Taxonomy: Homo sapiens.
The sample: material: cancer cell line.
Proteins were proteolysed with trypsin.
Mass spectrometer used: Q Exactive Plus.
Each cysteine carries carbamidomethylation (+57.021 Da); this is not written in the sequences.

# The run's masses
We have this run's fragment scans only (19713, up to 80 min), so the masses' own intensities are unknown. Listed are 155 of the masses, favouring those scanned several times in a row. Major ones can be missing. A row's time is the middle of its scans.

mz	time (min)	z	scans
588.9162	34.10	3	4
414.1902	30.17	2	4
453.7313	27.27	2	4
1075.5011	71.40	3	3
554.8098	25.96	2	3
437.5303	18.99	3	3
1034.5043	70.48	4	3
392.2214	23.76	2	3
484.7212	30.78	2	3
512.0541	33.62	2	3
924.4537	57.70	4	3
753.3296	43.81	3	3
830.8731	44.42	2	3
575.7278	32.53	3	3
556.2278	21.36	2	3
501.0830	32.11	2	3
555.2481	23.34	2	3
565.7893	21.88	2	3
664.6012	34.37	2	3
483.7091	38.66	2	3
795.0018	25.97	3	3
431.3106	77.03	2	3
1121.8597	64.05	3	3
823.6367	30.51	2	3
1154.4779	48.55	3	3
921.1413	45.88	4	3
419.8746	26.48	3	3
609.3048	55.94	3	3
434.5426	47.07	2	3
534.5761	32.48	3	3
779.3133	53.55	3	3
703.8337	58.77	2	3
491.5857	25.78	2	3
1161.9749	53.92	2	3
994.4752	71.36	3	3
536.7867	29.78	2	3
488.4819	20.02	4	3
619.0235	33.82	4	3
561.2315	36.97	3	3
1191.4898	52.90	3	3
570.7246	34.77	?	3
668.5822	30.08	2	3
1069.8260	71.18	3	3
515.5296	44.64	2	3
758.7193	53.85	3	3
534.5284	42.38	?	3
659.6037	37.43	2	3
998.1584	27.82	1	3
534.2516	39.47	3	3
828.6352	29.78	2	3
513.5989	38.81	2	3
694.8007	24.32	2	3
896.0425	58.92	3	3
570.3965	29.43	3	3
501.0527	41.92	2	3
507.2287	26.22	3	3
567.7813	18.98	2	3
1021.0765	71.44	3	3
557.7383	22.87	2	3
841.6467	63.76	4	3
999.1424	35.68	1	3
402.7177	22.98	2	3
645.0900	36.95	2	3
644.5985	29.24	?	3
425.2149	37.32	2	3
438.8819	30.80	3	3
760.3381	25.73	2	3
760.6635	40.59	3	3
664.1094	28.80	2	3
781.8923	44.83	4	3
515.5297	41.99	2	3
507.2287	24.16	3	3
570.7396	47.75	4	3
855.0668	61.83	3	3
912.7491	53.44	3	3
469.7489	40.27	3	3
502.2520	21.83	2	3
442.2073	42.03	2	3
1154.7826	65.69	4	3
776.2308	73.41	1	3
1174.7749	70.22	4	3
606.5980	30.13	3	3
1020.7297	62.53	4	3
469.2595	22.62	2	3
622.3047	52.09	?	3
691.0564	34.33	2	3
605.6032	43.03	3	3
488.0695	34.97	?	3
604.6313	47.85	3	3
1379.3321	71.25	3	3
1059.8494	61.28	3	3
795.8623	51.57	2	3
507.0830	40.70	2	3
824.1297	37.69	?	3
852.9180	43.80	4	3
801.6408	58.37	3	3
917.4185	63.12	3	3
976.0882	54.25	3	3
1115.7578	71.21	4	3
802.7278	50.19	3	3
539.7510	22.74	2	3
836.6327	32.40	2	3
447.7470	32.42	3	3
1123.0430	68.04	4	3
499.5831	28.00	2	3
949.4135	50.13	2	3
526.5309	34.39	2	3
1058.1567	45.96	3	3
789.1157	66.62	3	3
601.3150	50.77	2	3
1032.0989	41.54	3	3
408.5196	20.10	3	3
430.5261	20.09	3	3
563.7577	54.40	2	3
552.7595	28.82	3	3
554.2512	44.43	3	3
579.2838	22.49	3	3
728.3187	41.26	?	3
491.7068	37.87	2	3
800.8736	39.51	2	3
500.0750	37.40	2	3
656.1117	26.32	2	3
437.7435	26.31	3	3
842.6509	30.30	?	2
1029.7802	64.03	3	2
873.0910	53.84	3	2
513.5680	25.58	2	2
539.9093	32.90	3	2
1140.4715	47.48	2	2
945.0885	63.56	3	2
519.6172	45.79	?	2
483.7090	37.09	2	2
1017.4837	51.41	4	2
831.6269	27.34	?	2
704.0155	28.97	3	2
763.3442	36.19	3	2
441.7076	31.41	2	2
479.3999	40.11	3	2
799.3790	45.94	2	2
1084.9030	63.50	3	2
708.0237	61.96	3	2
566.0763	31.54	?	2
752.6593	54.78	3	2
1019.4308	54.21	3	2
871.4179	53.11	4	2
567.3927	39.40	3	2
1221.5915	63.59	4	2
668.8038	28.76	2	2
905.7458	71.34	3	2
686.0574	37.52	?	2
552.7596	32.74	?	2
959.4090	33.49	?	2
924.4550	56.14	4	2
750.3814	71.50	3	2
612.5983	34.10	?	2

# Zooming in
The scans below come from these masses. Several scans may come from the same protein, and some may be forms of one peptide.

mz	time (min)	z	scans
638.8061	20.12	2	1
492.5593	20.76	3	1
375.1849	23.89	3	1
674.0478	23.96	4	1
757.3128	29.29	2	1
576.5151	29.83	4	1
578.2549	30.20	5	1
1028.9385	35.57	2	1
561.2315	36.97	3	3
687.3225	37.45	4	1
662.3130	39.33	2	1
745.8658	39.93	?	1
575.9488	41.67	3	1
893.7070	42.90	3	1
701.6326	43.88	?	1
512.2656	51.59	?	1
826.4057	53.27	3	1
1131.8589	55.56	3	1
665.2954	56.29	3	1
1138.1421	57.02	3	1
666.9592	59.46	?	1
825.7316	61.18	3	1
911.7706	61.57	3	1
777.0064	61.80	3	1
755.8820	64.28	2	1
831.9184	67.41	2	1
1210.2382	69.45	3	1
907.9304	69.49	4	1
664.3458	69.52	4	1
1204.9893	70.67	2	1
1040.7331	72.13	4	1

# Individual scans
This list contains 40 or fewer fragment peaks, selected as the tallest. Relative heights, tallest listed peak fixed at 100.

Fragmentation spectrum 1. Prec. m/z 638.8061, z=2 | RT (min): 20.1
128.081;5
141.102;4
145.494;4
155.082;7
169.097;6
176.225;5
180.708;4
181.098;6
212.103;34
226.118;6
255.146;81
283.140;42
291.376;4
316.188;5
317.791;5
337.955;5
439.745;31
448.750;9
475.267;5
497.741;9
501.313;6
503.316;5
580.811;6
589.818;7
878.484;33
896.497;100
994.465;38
Call: GPGAPAASS(ph)PTRK
ID confidence: tentative
Other contenders: GPGAPAAS(ph)SPTRK [speculative]
From: Beta/gamma crystallin domain-containing protein 2 (CRYBG2, Q8N1P7)
Interpreted peaks for the leading candidate:
141.102  internal AP-28
155.082  b2
169.097  internal AP
212.103  b3
226.118  internal PGA
255.146  a4
283.140  b4
448.750  y9-98^2
497.741  y9^2
501.313  y4
589.818  p-98^2
896.497  y9-98
994.465  y9

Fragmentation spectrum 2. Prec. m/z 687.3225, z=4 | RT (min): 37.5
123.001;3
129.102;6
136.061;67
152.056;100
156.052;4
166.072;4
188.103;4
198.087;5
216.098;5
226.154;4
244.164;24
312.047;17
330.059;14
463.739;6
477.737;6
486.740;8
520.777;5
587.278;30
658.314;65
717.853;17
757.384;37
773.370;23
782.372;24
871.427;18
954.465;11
Call: RLDSDAVNTIESQSVS(ph)PDHNKEPK
ID confidence: tentative
Other contenders: RLDSDAVNTIESQS(ph)VSPDHNKEPK [speculative]; RLDSDAVNTIES(ph)QSVSPDHNKEPK [speculative]
From: tRNA dimethylallyltransferase (TRIT1, Q9H3H1)
Interpreted peaks for the leading candidate:
129.102  y1-18
188.103  internal NT-28
198.087  internal NT-18
216.098  internal NT
226.154  y2-18
244.164  y2
477.737  b9-18^2
486.740  b9^2
587.278  b5
658.314  b6
717.853  y13-98^2
757.384  b7
782.372  y14-98^2
871.427  b8
954.465  b9-18

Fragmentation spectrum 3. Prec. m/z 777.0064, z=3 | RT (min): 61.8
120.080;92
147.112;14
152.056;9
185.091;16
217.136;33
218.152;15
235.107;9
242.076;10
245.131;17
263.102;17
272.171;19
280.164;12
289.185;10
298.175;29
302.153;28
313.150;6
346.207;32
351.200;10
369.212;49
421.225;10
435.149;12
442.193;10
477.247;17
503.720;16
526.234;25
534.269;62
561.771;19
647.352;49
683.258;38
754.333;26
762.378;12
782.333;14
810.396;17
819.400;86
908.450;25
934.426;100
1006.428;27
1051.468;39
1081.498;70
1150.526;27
Call: SPLAPSEGAGS(ph)DVFDGDLGMGAAK
ID confidence: good
Other contenders: SPLAPS(ph)EGAGSDVFDGDLGMGAAK [speculative]
From: Receptor tyrosine-protein kinase erbB-2 (ERBB2, P04626)
Interpreted peaks for the leading candidate:
120.080  immonium F
147.112  y1
185.091  b2
218.152  y2
235.107  internal FD-28
263.102  internal FD
280.164  b3-18
289.185  y3
298.175  b3
302.153  internal LGM
346.207  y4
351.200  b4-18
369.212  b4
435.149  internal FDGD
442.193  internal PSEGA
477.247  y5
534.269  y6
647.352  y7
762.378  y8
810.396  b9
819.400  y9
934.426  y10
1051.468  b12-98
1081.498  y11
1150.526  b13-98

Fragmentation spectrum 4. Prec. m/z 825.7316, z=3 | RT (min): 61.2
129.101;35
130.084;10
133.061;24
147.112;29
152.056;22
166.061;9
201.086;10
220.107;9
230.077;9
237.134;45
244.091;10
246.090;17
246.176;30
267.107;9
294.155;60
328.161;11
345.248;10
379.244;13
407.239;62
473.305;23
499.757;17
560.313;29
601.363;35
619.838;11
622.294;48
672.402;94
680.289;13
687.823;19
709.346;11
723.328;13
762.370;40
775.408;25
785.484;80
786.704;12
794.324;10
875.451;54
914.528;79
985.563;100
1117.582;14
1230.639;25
Call: VHGLPTTS(ph)PSGMNMAELAQQVVK
ID confidence: fair
Other contenders: VHGLPTT(ph)SPSGMNMAELAQQVVK [speculative]; VHGLPT(ph)TSPSGMNMAELAQQVVK [speculative]; VHGLPTTSPS(ph)GMNMAELAQQVVK [speculative]
From: Transcription factor EB (TFEB, P19484)
Interpreted peaks for the leading candidate:
129.101  y1-18
130.084  y1-17
147.112  y1
201.086  internal AE
237.134  b2
246.090  internal MN
294.155  b3
328.161  internal AQQ
345.248  y3
379.244  a4
407.239  b4
473.305  y4
601.363  y5
672.402  y6
680.289  b13^2
775.408  b8-98
785.484  y7
914.528  y8
985.563  y9
1230.639  y11

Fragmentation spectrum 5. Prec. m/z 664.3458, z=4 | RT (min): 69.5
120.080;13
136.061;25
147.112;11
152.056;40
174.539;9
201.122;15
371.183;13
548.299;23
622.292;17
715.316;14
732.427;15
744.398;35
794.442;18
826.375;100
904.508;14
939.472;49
Call: (carb)-VIHDNFGIVEGLM(ox)TTVHAITATQK
ID confidence: tentative
Other contenders: n/a
From: Glyceraldehyde-3-phosphate dehydrogenase (GAPDH, P04406), if the peptide is right
Interpreted peaks:
120.080  immonium F
147.112  y1
201.122  internal TV
548.299  y5
622.292  b5
732.427  y7
744.398  y14^2
826.375  b7
939.472  b8

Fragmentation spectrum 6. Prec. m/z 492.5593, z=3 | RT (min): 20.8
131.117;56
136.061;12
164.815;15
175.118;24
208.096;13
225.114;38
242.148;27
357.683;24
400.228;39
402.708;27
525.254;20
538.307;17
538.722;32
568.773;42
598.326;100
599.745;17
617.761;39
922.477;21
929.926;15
Call: LQSASSHS(ph)PTPQR
ID confidence: good
Other contenders: n/a
From: Dynamin-2 (DNM2, P50570)
Interpreted peaks:
175.118  y1
242.148  b2
400.228  y3
402.708  y7-98^2
525.254  y10-98^2
538.722  b10^2
568.773  y11-98^2
598.326  y5
617.761  y11^2

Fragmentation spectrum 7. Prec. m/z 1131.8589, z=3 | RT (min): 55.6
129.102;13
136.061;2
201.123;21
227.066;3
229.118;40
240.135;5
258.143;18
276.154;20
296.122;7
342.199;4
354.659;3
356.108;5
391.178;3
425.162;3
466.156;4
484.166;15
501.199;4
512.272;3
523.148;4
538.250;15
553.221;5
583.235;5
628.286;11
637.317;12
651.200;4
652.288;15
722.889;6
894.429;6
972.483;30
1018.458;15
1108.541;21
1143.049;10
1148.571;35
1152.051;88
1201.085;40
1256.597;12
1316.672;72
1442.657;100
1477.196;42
Call: VELPS(ph)EEQVSGSQGPSEEKPAPLATEVFDEK
ID confidence: fair
Other contenders: VELPSEEQVS(ph)GSQGPSEEKPAPLATEVFDEK [speculative]
From: A-kinase anchor protein 12 (AKAP12, Q02952)
Interpreted peaks for the leading candidate:
129.102  y1-18
201.123  a2
229.118  b2
258.143  y2-18
276.154  y2
342.199  b3
391.178  y3
512.272  internal PLATE
538.250  y4
637.317  y5
651.200  internal PS(ph)EEQ
722.889  y13^2
894.429  b8-98
972.483  y18^2
1108.541  y21^2
1143.049  y22-18^2
1148.571  y10
1152.051  y22^2
1256.597  y24-18^2
1316.672  y12

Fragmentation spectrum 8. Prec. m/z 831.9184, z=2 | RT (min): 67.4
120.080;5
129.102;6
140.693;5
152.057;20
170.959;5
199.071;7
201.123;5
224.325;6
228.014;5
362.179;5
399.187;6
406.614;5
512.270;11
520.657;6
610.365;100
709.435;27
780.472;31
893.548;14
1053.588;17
Call: SLS(ph)ELCLAVPAPGIR
ID confidence: good
Other contenders: S(ph)LSELCLAVPAPGIR [speculative]
From: Pleckstrin homology domain-containing family G member 5 (PLEKHG5, O94827)
Interpreted peaks for the leading candidate:
201.123  b2
399.187  b4-98
512.270  b5-98
610.365  y6
709.435  y7
780.472  y8
893.548  y9
1053.588  y10

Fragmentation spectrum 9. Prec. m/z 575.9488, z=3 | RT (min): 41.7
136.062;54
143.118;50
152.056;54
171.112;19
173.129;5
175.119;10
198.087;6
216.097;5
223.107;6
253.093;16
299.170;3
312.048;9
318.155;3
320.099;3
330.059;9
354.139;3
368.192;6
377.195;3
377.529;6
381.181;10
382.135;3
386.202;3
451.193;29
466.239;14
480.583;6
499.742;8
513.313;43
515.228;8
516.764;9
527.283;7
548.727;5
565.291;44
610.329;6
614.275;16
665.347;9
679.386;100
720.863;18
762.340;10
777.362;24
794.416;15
Call: GLQSLPTHDPS(ph)PLQR
ID confidence: firm
Other contenders: n/a
From: Receptor tyrosine-protein kinase erbB-2 (ERBB2, P04626)
Interpreted peaks:
143.118  a2
171.112  b2
175.119  y1
198.087  internal QS-18
216.097  internal QS
253.093  internal HD
299.170  b3
354.139  internal THD
368.192  b4-18
386.202  b4
451.193  internal PTHD
513.313  y4
515.228  y8^2
516.764  y9-98^2
565.291  y10-98^2
614.275  y10^2
665.347  y12-98^2
777.362  y6
794.416  y7-98

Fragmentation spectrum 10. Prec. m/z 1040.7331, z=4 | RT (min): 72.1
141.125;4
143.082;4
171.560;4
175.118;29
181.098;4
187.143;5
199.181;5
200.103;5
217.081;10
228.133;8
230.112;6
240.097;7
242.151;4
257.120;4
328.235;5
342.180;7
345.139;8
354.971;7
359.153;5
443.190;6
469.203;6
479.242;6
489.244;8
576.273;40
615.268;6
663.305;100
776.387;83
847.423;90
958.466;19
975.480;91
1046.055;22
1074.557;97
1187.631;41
Call: AASEQQADTSGGDS(ph)PKDESKPPFSYAQLIVQAISSAQDR
ID confidence: tentative
Other contenders: AASEQQADTS(ph)GGDSPKDESKPPFSYAQLIVQAISSAQDR [speculative]; AASEQQADTSGGDSPKDES(ph)KPPFSYAQLIVQAISSAQDR [speculative]; AASEQQADT(ph)SGGDSPKDESKPPFSYAQLIVQAISSAQDR [speculative]
From: Forkhead box protein K1 (FOXK1, P85037)
Interpreted peaks for the leading candidate:
143.082  b2
175.118  y1
200.103  internal QA
217.081  internal SE
228.133  internal VQ
230.112  b3
242.151  internal QL
342.180  internal PPF
345.139  internal SEQ
359.153  b4
443.190  internal QQAD
469.203  b5-18
479.242  y9-18^2
489.244  y4
576.273  y5
615.268  b6
663.305  y6
776.387  y7
847.423  y8
958.466  y9-17
975.480  y9
1046.055  y19^2
1074.557  y10
1187.631  y11

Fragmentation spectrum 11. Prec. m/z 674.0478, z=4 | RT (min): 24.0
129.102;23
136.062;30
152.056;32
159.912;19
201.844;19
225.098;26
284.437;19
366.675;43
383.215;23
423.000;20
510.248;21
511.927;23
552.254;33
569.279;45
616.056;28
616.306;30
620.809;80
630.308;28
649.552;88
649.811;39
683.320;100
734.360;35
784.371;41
Call: HSQAQS(ph)KPTT(ph)PEKTDLTNGEHAR
ID confidence: tentative
Other contenders: HSQAQSKPT(ph)T(ph)PEKTDLTNGEHAR [speculative]; HSQAQS(ph)KPT(ph)TPEKTDLTNGEHAR [speculative]; HSQAQSKPTT(ph)PEKT(ph)DLTNGEHAR [speculative]
From: Brefeldin A-inhibited guanine nucleotide-exchange protein 2 (ARFGEF2, Q9Y6D5)
Interpreted peaks for the leading candidate:
225.098  b2
383.215  y3
552.254  b5
569.279  y5
649.552  p-98^4
683.320  y6
734.360  y13^2
784.371  y7

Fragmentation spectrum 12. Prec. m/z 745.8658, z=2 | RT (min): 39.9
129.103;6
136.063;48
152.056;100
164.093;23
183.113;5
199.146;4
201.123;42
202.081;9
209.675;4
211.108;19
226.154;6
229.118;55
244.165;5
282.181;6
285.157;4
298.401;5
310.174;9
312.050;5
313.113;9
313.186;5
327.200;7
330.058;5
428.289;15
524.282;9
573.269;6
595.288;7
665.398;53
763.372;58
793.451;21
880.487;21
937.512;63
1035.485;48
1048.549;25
Call: EVVQGSGAPAALS(ph)PK
ID confidence: firm
Other contenders: n/a
From: Beta/gamma crystallin domain-containing protein 2 (CRYBG2, Q8N1P7)
Interpreted peaks:
129.103  y1-18
201.123  a2
202.081  internal GSG
211.108  b2-18
226.154  y2-18
229.118  b2
244.165  y2
285.157  internal VQG
310.174  b3-18
313.186  y3-98
327.200  internal VVQ
573.269  y12-18^2
595.288  y5
665.398  y7-98
763.372  y7
793.451  y9-98
880.487  y10-98
937.512  y11-98
1035.485  y11

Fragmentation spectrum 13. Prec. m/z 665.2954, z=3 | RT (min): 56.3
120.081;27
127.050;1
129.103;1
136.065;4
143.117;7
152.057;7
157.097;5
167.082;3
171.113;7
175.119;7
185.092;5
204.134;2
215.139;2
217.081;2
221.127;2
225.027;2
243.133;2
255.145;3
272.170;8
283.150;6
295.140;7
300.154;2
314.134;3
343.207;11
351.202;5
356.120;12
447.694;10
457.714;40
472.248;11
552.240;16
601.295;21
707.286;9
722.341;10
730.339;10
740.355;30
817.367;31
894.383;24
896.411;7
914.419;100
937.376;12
Call: S(ph)GGGDLTLGLEPSEEEAPR
ID confidence: fair
Other contenders: SGGGDLT(ph)LGLEPSEEEAPR [speculative]
From: Receptor tyrosine-protein kinase erbB-2 (ERBB2, P04626)
Interpreted peaks for the leading candidate:
127.050  b2-98
143.117  internal LG-28
157.097  internal PS-28
167.082  internal PS-18
171.113  internal LG
175.119  y1
185.092  internal PS
215.139  internal LT
217.081  internal SE
225.027  b2
243.133  internal LE
255.145  y2-17
272.170  y2
300.154  internal GLE
314.134  internal EPS
343.207  y3
356.120  b5-98
457.714  y8^2
472.248  y4
601.295  y5
730.339  y6
740.355  b9-98
817.367  y7
896.411  y8-18
914.419  y8

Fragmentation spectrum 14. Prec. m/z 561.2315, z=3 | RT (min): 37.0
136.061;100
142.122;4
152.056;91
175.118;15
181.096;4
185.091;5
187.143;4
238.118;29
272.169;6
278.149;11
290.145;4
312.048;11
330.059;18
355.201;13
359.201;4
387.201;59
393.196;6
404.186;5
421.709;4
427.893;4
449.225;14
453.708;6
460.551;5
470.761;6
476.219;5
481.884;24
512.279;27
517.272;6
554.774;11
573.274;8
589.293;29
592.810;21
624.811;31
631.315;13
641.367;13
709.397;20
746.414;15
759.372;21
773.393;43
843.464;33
Call: S(ph)APAS(ph)PTHPGLM(ox)SPR
ID confidence: firm
Other contenders: n/a
From: Forkhead box protein K1 (FOXK1, P85037)
Interpreted peaks:
175.118  y1
238.118  b3-98
272.169  y2
355.201  y7-64^2
359.201  y3
387.201  y7^2
481.884  y13^3
554.774  y10^2
589.293  y11-98^2
624.811  y12-98^2
709.397  y7-64
773.393  y7
Another precursor seems to contribute: ITM(ox)QNLNDR, charge 2, m/z 560.77; its peaks: y2 290.145, y3 404.186, y4 517.272, y5 631.315, y6 759.372

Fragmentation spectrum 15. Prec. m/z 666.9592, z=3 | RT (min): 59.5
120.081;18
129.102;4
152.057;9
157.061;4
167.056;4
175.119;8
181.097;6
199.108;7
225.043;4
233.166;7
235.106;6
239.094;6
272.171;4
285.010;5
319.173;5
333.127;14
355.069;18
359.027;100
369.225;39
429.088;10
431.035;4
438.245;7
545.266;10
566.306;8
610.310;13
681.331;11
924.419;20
Call: NSMPTVSFLDQDQS(ph)PPR
ID confidence: firm
Other contenders: n/a
From: Rho GTPase-activating protein 32 (ARHGAP32, A7KAX9)
Interpreted peaks:
120.081  immonium F
175.119  y1
272.171  y2
333.127  b3
369.225  y3
438.245  y4-98
566.306  y5-98
681.331  y6-98
924.419  y8-98

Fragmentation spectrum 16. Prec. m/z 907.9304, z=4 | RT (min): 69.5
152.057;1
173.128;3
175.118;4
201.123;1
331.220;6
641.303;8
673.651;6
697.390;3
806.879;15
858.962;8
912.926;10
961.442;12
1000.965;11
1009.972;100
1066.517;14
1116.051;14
Call: SIS(ph)TVNLSENSSVVIPPPDYLECLSMGAAADRR
ID confidence: speculative
Other contenders: SIST(ph)VNLSENSSVVIPPPDYLECLSMGAAADRR [speculative]; SISTVNLSENS(ph)SVVIPPPDYLECLSMGAAADRR [speculative]; SISTVNLS(ph)ENSSVVIPPPDYLECLSMGAAADRR [speculative]
From: BAR/IMD domain-containing adapter protein 2-like 1 (BAIAP2L1, Q9UHR4), if the peptide is right
Interpreted peaks for the leading candidate:
173.128  a2
175.118  y1
201.123  b2
331.220  y2
641.303  y17^3
673.651  y18^3
697.390  b7-98
806.879  y14^2
912.926  y16^2
961.442  y17^2
1000.965  y18-18^2
1009.972  y18^2
1066.517  y19^2
1116.051  y20^2

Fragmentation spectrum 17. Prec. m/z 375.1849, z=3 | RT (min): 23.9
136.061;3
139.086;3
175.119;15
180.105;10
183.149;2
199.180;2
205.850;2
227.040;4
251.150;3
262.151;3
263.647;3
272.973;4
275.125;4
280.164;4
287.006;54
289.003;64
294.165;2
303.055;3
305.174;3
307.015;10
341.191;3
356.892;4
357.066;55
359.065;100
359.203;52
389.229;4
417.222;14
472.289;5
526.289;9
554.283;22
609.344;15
Call: S(ph)PIHHIPSR
ID confidence: firm
Other contenders: n/a
From: Bcl-2-associated transcription factor 1 (BCLAF1, Q9NYF8)
Interpreted peaks:
175.119  y1
180.105  y3^2
262.151  y2
280.164  b3-98
305.174  y5^2
341.191  y3-18
359.203  y3
417.222  b4-98
472.289  y4
554.283  b5-98
609.344  y5

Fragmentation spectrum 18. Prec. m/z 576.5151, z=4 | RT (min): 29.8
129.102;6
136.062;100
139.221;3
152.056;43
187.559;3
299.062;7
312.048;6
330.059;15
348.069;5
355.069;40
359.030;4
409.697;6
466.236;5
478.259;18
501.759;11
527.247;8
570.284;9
Call: HSASNLHALAHPAPS(ph)PGSCSPK
ID confidence: speculative
Other contenders: HSASNLHALAHPAPSPGSCS(ph)PK [speculative]; HSASNLHALAHPAPSPGS(ph)CSPK [speculative]
From: mRNA decay activator protein ZFP36L2 (ZFP36L2, P47974), if the peptide is right
Interpreted peaks for the leading candidate:
129.102  y1-18
409.697  b8^2
466.236  b9^2
501.759  b10^2
570.284  b11^2

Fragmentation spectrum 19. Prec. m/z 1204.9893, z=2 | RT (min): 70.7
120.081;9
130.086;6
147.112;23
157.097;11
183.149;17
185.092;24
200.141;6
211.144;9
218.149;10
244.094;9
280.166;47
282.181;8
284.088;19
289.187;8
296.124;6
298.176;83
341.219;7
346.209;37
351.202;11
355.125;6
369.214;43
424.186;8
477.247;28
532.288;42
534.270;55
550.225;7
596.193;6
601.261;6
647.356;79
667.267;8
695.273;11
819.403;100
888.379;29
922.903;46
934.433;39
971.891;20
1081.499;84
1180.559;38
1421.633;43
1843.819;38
Relative to scan 3, the neutral mass is about 79.97 Da heavier. Shared peaks include scan 3's y3, y4, y5, y6, y7, y9, y10 and y11.
Call: SPLAPS(ph)EGAGS(ph)DVFDGDLGMGAAK
ID confidence: firm
Other contenders: n/a
From: Receptor tyrosine-protein kinase erbB-2 (ERBB2, P04626)
Interpreted peaks:
120.081  immonium F
130.086  y1-17
147.112  y1
157.097  a2
183.149  internal PL-28
185.092  b2
200.141  y2-18
211.144  internal PL
218.149  y2
280.166  b3-18
282.181  internal PLA
289.187  y3
298.176  b3
341.219  a4
346.209  y4
351.202  b4-18
369.214  b4
477.247  y5
534.270  y6
647.356  y7
819.403  y9
934.433  y10
971.891  y20-98^2
1081.499  y11
1180.559  y12
1421.633  y15-98

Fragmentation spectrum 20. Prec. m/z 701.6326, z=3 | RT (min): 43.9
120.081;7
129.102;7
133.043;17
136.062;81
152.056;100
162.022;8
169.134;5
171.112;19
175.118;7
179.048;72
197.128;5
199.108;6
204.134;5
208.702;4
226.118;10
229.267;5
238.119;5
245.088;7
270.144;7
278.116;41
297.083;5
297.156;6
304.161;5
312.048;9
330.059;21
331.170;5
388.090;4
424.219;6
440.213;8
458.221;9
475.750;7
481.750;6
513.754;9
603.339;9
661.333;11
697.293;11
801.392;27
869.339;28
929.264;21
Call: TPASTPVSGT(ph)PQAS(ph)PM(ox)IER
ID confidence: tentative
Other contenders: TPASTPVS(ph)GTPQAS(ph)PM(ox)IER [speculative]; TPAST(ph)PVSGTPQAS(ph)PM(ox)IER [speculative]
From: BAR/IMD domain-containing adapter protein 2-like 1 (BAIAP2L1, Q9UHR4)
Interpreted peaks for the leading candidate:
171.112  a2
175.118  y1
199.108  b2
270.144  b3
304.161  y2
331.170  y5^2
440.213  b5-18
458.221  b5
513.754  y9-98^2
661.333  y5
801.392  y7-98

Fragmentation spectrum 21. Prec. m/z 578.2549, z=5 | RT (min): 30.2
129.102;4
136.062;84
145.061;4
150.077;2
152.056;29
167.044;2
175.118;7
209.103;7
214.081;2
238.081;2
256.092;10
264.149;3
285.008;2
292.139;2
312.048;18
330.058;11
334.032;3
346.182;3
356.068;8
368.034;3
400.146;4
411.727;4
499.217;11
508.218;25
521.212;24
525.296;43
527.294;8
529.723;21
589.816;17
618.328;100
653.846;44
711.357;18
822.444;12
Call: unknown

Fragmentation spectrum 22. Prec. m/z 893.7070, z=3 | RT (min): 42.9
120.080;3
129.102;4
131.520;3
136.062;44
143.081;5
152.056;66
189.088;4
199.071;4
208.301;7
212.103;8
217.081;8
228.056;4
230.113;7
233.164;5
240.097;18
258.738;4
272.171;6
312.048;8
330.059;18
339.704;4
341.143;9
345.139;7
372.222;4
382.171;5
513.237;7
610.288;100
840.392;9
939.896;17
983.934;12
Call: AASEQQADTSGGDS(ph)PKDESKPPFSY
ID confidence: tentative
Other contenders: AASEQQADTS(ph)GGDSPKDESKPPFSY [speculative]; AASEQQADTSGGDSPKDES(ph)KPPFSY [speculative]
From: Forkhead box protein K1 (FOXK1, P85037)
Interpreted peaks for the leading candidate:
120.080  immonium F
143.081  b2
189.088  internal TS
199.071  internal SE-18
212.103  b3-18
217.081  internal SE
230.113  b3
341.143  b4-18
345.139  internal SEQ
513.237  y4
610.288  y5
840.392  y16-98^2
939.896  y17^2
983.934  y19-98^2

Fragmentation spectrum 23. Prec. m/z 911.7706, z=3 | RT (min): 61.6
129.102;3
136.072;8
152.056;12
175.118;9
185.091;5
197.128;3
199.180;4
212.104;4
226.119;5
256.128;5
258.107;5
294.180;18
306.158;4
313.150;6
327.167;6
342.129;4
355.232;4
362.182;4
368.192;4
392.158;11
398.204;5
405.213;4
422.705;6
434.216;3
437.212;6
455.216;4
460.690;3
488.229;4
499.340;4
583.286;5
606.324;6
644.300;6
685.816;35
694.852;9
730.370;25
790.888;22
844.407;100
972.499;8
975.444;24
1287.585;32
Call: LLQETELVEPLT(ph)PSGAMPNQAQMR
ID confidence: good
Other contenders: n/a
From: Receptor tyrosine-protein kinase erbB-2 (ERBB2, P04626)
Interpreted peaks:
175.118  y1
185.091  internal PS
199.180  a2
212.104  internal PN
258.107  internal QE
306.158  y2
313.150  internal PSGA
355.232  b3
392.158  internal PLT(ph)
422.705  y7^2
434.216  y3
488.229  y8^2
644.300  y12^2
685.816  y13-98^2
790.888  y15-98^2
844.407  y7
975.444  y8
1287.585  y12

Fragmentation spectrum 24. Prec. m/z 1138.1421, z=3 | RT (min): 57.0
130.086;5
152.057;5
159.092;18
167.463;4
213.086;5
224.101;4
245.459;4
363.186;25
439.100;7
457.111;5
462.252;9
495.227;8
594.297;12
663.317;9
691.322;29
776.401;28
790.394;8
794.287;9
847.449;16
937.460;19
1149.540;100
Call: ASAGHAVS(ph)IAQDDAGADDWETDPDFVNDVSEK
ID confidence: good
Other contenders: n/a
From: Src substrate cortactin (CTTN, Q14247)
Interpreted peaks:
130.086  y1-17
159.092  immonium W
213.086  internal DP
363.186  y3
462.252  y4
495.227  b6
594.297  b7
663.317  b8-98
691.322  y6
776.401  b9-98
790.394  y7
937.460  y8
1149.540  y10

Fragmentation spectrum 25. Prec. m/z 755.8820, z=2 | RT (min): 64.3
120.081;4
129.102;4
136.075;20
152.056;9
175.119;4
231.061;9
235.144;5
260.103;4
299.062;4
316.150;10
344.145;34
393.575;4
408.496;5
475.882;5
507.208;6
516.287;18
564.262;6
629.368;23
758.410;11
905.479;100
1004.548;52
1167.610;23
Call: DDIYVFEININR
ID confidence: firm
Other contenders: n/a
From: Ubiquitin carboxyl-terminal hydrolase 15 (USP15, Q9Y4E8)
Interpreted peaks:
120.081  immonium F
136.075  immonium Y
175.119  y1
231.061  b2
316.150  a3
344.145  b3
507.208  b4
516.287  y4
629.368  y5
758.410  y6
905.479  y7
1004.548  y8
1167.610  y9

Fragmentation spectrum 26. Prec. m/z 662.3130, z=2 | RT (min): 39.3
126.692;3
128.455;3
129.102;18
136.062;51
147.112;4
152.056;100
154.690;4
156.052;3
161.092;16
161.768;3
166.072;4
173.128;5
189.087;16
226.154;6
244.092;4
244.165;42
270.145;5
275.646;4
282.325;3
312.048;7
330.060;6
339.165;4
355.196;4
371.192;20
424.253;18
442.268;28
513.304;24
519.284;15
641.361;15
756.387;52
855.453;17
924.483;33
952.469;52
Call: TSLS(ph)VDQAPTPK
ID confidence: firm
Other contenders: n/a
From: Junctional cadherin 5-associated protein (JCAD, Q9P266)
Interpreted peaks:
129.102  y1-18
147.112  y1
161.092  a2
189.087  b2
226.154  y2-18
244.092  internal DQ
244.165  y2
270.145  internal APT
371.192  b4-98
424.253  y4-18
442.268  y4
513.304  y5
519.284  y10-98^2
641.361  y6
756.387  y7
855.453  y8
924.483  y9-98

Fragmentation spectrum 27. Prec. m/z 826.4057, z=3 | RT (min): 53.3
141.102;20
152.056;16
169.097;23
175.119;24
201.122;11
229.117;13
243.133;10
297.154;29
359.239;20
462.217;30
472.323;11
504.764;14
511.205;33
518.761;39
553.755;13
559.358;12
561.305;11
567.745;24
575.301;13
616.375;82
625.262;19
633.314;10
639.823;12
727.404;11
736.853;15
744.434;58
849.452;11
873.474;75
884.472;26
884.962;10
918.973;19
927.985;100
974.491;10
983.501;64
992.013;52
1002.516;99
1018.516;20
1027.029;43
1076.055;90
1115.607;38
Call: LDPAQSAS(ph)RENLLEEQGSIALR
ID confidence: good
Other contenders: LDPAQS(ph)ASRENLLEEQGSIALR [speculative]
From: Spectrin alpha chain, non-erythrocytic 1 (SPTAN1, Q13813)
Interpreted peaks for the leading candidate:
141.102  internal PA-28
169.097  internal PA
175.119  y1
201.122  a2
229.117  b2
243.133  internal LE
297.154  internal PAQ
359.239  y3
472.323  y4
559.358  y5
616.375  y6
625.262  b11^2
727.404  y7-17
744.434  y7
873.474  y8
884.472  y16-98^2
927.985  y17-98^2
992.013  y18-98^2
1002.516  y9
1076.055  y20-98^2
1115.607  y10

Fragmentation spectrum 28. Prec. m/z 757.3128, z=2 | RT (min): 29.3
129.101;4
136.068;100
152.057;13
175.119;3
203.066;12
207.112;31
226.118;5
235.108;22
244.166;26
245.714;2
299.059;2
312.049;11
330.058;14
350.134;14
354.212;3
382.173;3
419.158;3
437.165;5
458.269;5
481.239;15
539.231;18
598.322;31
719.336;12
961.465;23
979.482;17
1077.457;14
Call: YADSPGASS(ph)PEQPK
ID confidence: fair
Other contenders: YADSPGAS(ph)SPEQPK [speculative]
From: ETS-related transcription factor Elf-1 (ELF1, P32519)
Interpreted peaks for the leading candidate:
129.101  y1-18
203.066  internal DS
207.112  a2
226.118  internal QP
235.108  b2
244.166  y2
350.134  b3
354.212  y3-18
419.158  b4-18
437.165  b4
539.231  y10^2
598.322  y5
979.482  y10-98
1077.457  y10

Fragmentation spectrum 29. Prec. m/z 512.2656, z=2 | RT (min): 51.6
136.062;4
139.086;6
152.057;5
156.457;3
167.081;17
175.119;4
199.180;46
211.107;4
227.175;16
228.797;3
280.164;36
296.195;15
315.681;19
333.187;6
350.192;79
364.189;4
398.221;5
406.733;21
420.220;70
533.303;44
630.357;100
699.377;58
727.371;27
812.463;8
Call: LLS(ph)PLSSAR
ID confidence: firm
Other contenders: n/a
From: Isoform 2 of Ribonucleoprotein PTB-binding 1 (RAVER1, Q8IY67-2)
Interpreted peaks:
175.119  y1
199.180  a2
227.175  b2
296.195  b3-98
315.681  y6^2
333.187  y3
350.192  y7-98^2
406.733  y8-98^2
420.220  y4
533.303  y5
630.357  y6
699.377  y7-98
812.463  y8-98

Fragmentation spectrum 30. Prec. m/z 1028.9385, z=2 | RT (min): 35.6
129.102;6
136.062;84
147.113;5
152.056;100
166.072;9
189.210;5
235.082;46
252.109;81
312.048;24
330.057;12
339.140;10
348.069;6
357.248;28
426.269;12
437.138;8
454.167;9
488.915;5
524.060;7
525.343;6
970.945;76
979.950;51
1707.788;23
Call: NHSDSSTSESEVSSVS(ph)PLK
ID confidence: tentative
Other contenders: NHSDSSTSESEVSS(ph)VSPLK [speculative]; NHSDSSTSESEVS(ph)SVSPLK [speculative]
From: Serine/threonine-protein phosphatase 4 regulatory subunit 2 (PPP4R2, Q9NY27), if the peptide is right
Interpreted peaks for the leading candidate:
129.102  y1-18
147.113  y1
235.082  b2-17
252.109  b2
339.140  b3
357.248  y3
426.269  y4-98
437.138  b4-17
454.167  b4
525.343  y5-98
979.950  p-98^2
1707.788  y17-98

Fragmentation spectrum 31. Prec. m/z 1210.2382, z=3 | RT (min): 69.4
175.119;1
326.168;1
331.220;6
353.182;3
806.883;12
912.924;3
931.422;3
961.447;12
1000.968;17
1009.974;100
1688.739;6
Call: S(ph)ISTVNLSENSSVVIPPPDYLECLSMGAAADRR
ID confidence: speculative
Other contenders: SIS(ph)TVNLSENSSVVIPPPDYLECLSMGAAADRR [speculative]; SISTVNLS(ph)ENSSVVIPPPDYLECLSMGAAADRR [speculative]; SISTVNLSENSS(ph)VVIPPPDYLECLSMGAAADRR [speculative]
From: BAR/IMD domain-containing adapter protein 2-like 1 (BAIAP2L1, Q9UHR4), if the peptide is right
Interpreted peaks for the leading candidate:
175.119  y1
331.220  y2
806.883  y14^2
912.924  y16^2
961.447  y17^2
1000.968  y18-18^2
1009.974  y18^2

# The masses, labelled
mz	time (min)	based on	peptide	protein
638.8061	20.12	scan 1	GPGAPAASS(ph)PTRK (site uncertain)	CRYBG2
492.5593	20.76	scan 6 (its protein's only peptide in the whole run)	LQSASSHS(ph)PTPQR	DNM2 (rests on one peptide)
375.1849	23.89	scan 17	S(ph)PIHHIPSR	BCLAF1
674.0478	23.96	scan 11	HSQAQS(ph)KPTT(ph)PEKTDLTNGEHAR (site uncertain)	ARFGEF2
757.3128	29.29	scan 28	YADSPGASS(ph)PEQPK (site uncertain)	ELF1
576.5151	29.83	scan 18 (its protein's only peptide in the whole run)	HSASNLHALAHPAPS(ph)PGSCSPK (only a guess)	ZFP36L2, if the peptide is right (rests on one peptide)
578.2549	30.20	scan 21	not assigned	-
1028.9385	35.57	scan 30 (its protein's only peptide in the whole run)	NHSDSSTSESEVSSVS(ph)PLK (uncertain)	PPP4R2, if the peptide is right (rests on one peptide)
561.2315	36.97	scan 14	S(ph)APAS(ph)PTHPGLM(ox)SPR	FOXK1
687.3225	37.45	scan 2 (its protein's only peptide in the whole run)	RLDSDAVNTIESQSVS(ph)PDHNKEPK (site uncertain)	TRIT1 (rests on one peptide)
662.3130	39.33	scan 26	TSLS(ph)VDQAPTPK	JCAD
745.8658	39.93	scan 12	EVVQGSGAPAALS(ph)PK	CRYBG2
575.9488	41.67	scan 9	GLQSLPTHDPS(ph)PLQR	ERBB2
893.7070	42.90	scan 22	AASEQQADTSGGDS(ph)PKDESKPPFSY (site uncertain)	FOXK1
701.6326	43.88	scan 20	TPASTPVSGT(ph)PQAS(ph)PM(ox)IER (site uncertain)	BAIAP2L1
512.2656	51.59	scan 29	LLS(ph)PLSSAR	RAVER1
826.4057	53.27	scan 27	LDPAQSAS(ph)RENLLEEQGSIALR (site uncertain)	SPTAN1
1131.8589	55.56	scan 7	VELPS(ph)EEQVSGSQGPSEEKPAPLATEVFDEK (site uncertain)	AKAP12
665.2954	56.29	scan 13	S(ph)GGGDLTLGLEPSEEEAPR (site uncertain)	ERBB2
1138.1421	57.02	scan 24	ASAGHAVS(ph)IAQDDAGADDWETDPDFVNDVSEK	CTTN
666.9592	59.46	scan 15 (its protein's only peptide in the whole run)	NSMPTVSFLDQDQS(ph)PPR	ARHGAP32 (rests on one peptide)
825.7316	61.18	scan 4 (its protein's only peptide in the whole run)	VHGLPTTS(ph)PSGMNMAELAQQVVK (site uncertain)	TFEB (rests on one peptide)
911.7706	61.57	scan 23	LLQETELVEPLT(ph)PSGAMPNQAQMR	ERBB2
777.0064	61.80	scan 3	SPLAPSEGAGS(ph)DVFDGDLGMGAAK (site uncertain)	ERBB2
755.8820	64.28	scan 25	DDIYVFEININR	USP15
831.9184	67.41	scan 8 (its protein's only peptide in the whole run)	SLS(ph)ELCLAVPAPGIR (site uncertain)	PLEKHG5 (rests on one peptide)
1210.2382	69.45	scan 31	S(ph)ISTVNLSENSSVVIPPPDYLECLSMGAAADRR (only a guess)	BAIAP2L1, if the peptide is right
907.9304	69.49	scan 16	SIS(ph)TVNLSENSSVVIPPPDYLECLSMGAAADRR (only a guess)	BAIAP2L1, if the peptide is right
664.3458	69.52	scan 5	(carb)-VIHDNFGIVEGLM(ox)TTVHAITATQK (only a guess)	GAPDH, if the peptide is right
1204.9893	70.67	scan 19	SPLAPS(ph)EGAGS(ph)DVFDGDLGMGAAK	ERBB2
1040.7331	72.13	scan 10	AASEQQADTSGGDS(ph)PKDESKPPFSYAQLIVQAISSAQDR (site uncertain)	FOXK1

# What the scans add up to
- Scans 1 and 12: 2 peptides of Beta/gamma crystallin domain-containing protein 2 (CRYBG2, Q8N1P7). These scans cover residues 466-478 and 615-629 of its 1661 residues.
- Scans 3, 9, 13, 19 and 23: 4 peptides of Receptor tyrosine-protein kinase erbB-2 (ERBB2, P04626). These scans cover residues 690-713 and 1054-1111 of its 1255 residues.
- Scans 10, 14 and 22: 3 peptides of Forkhead box protein K1 (FOXK1, P85037). These scans cover residues 286-324 and 416-430 of its 733 residues.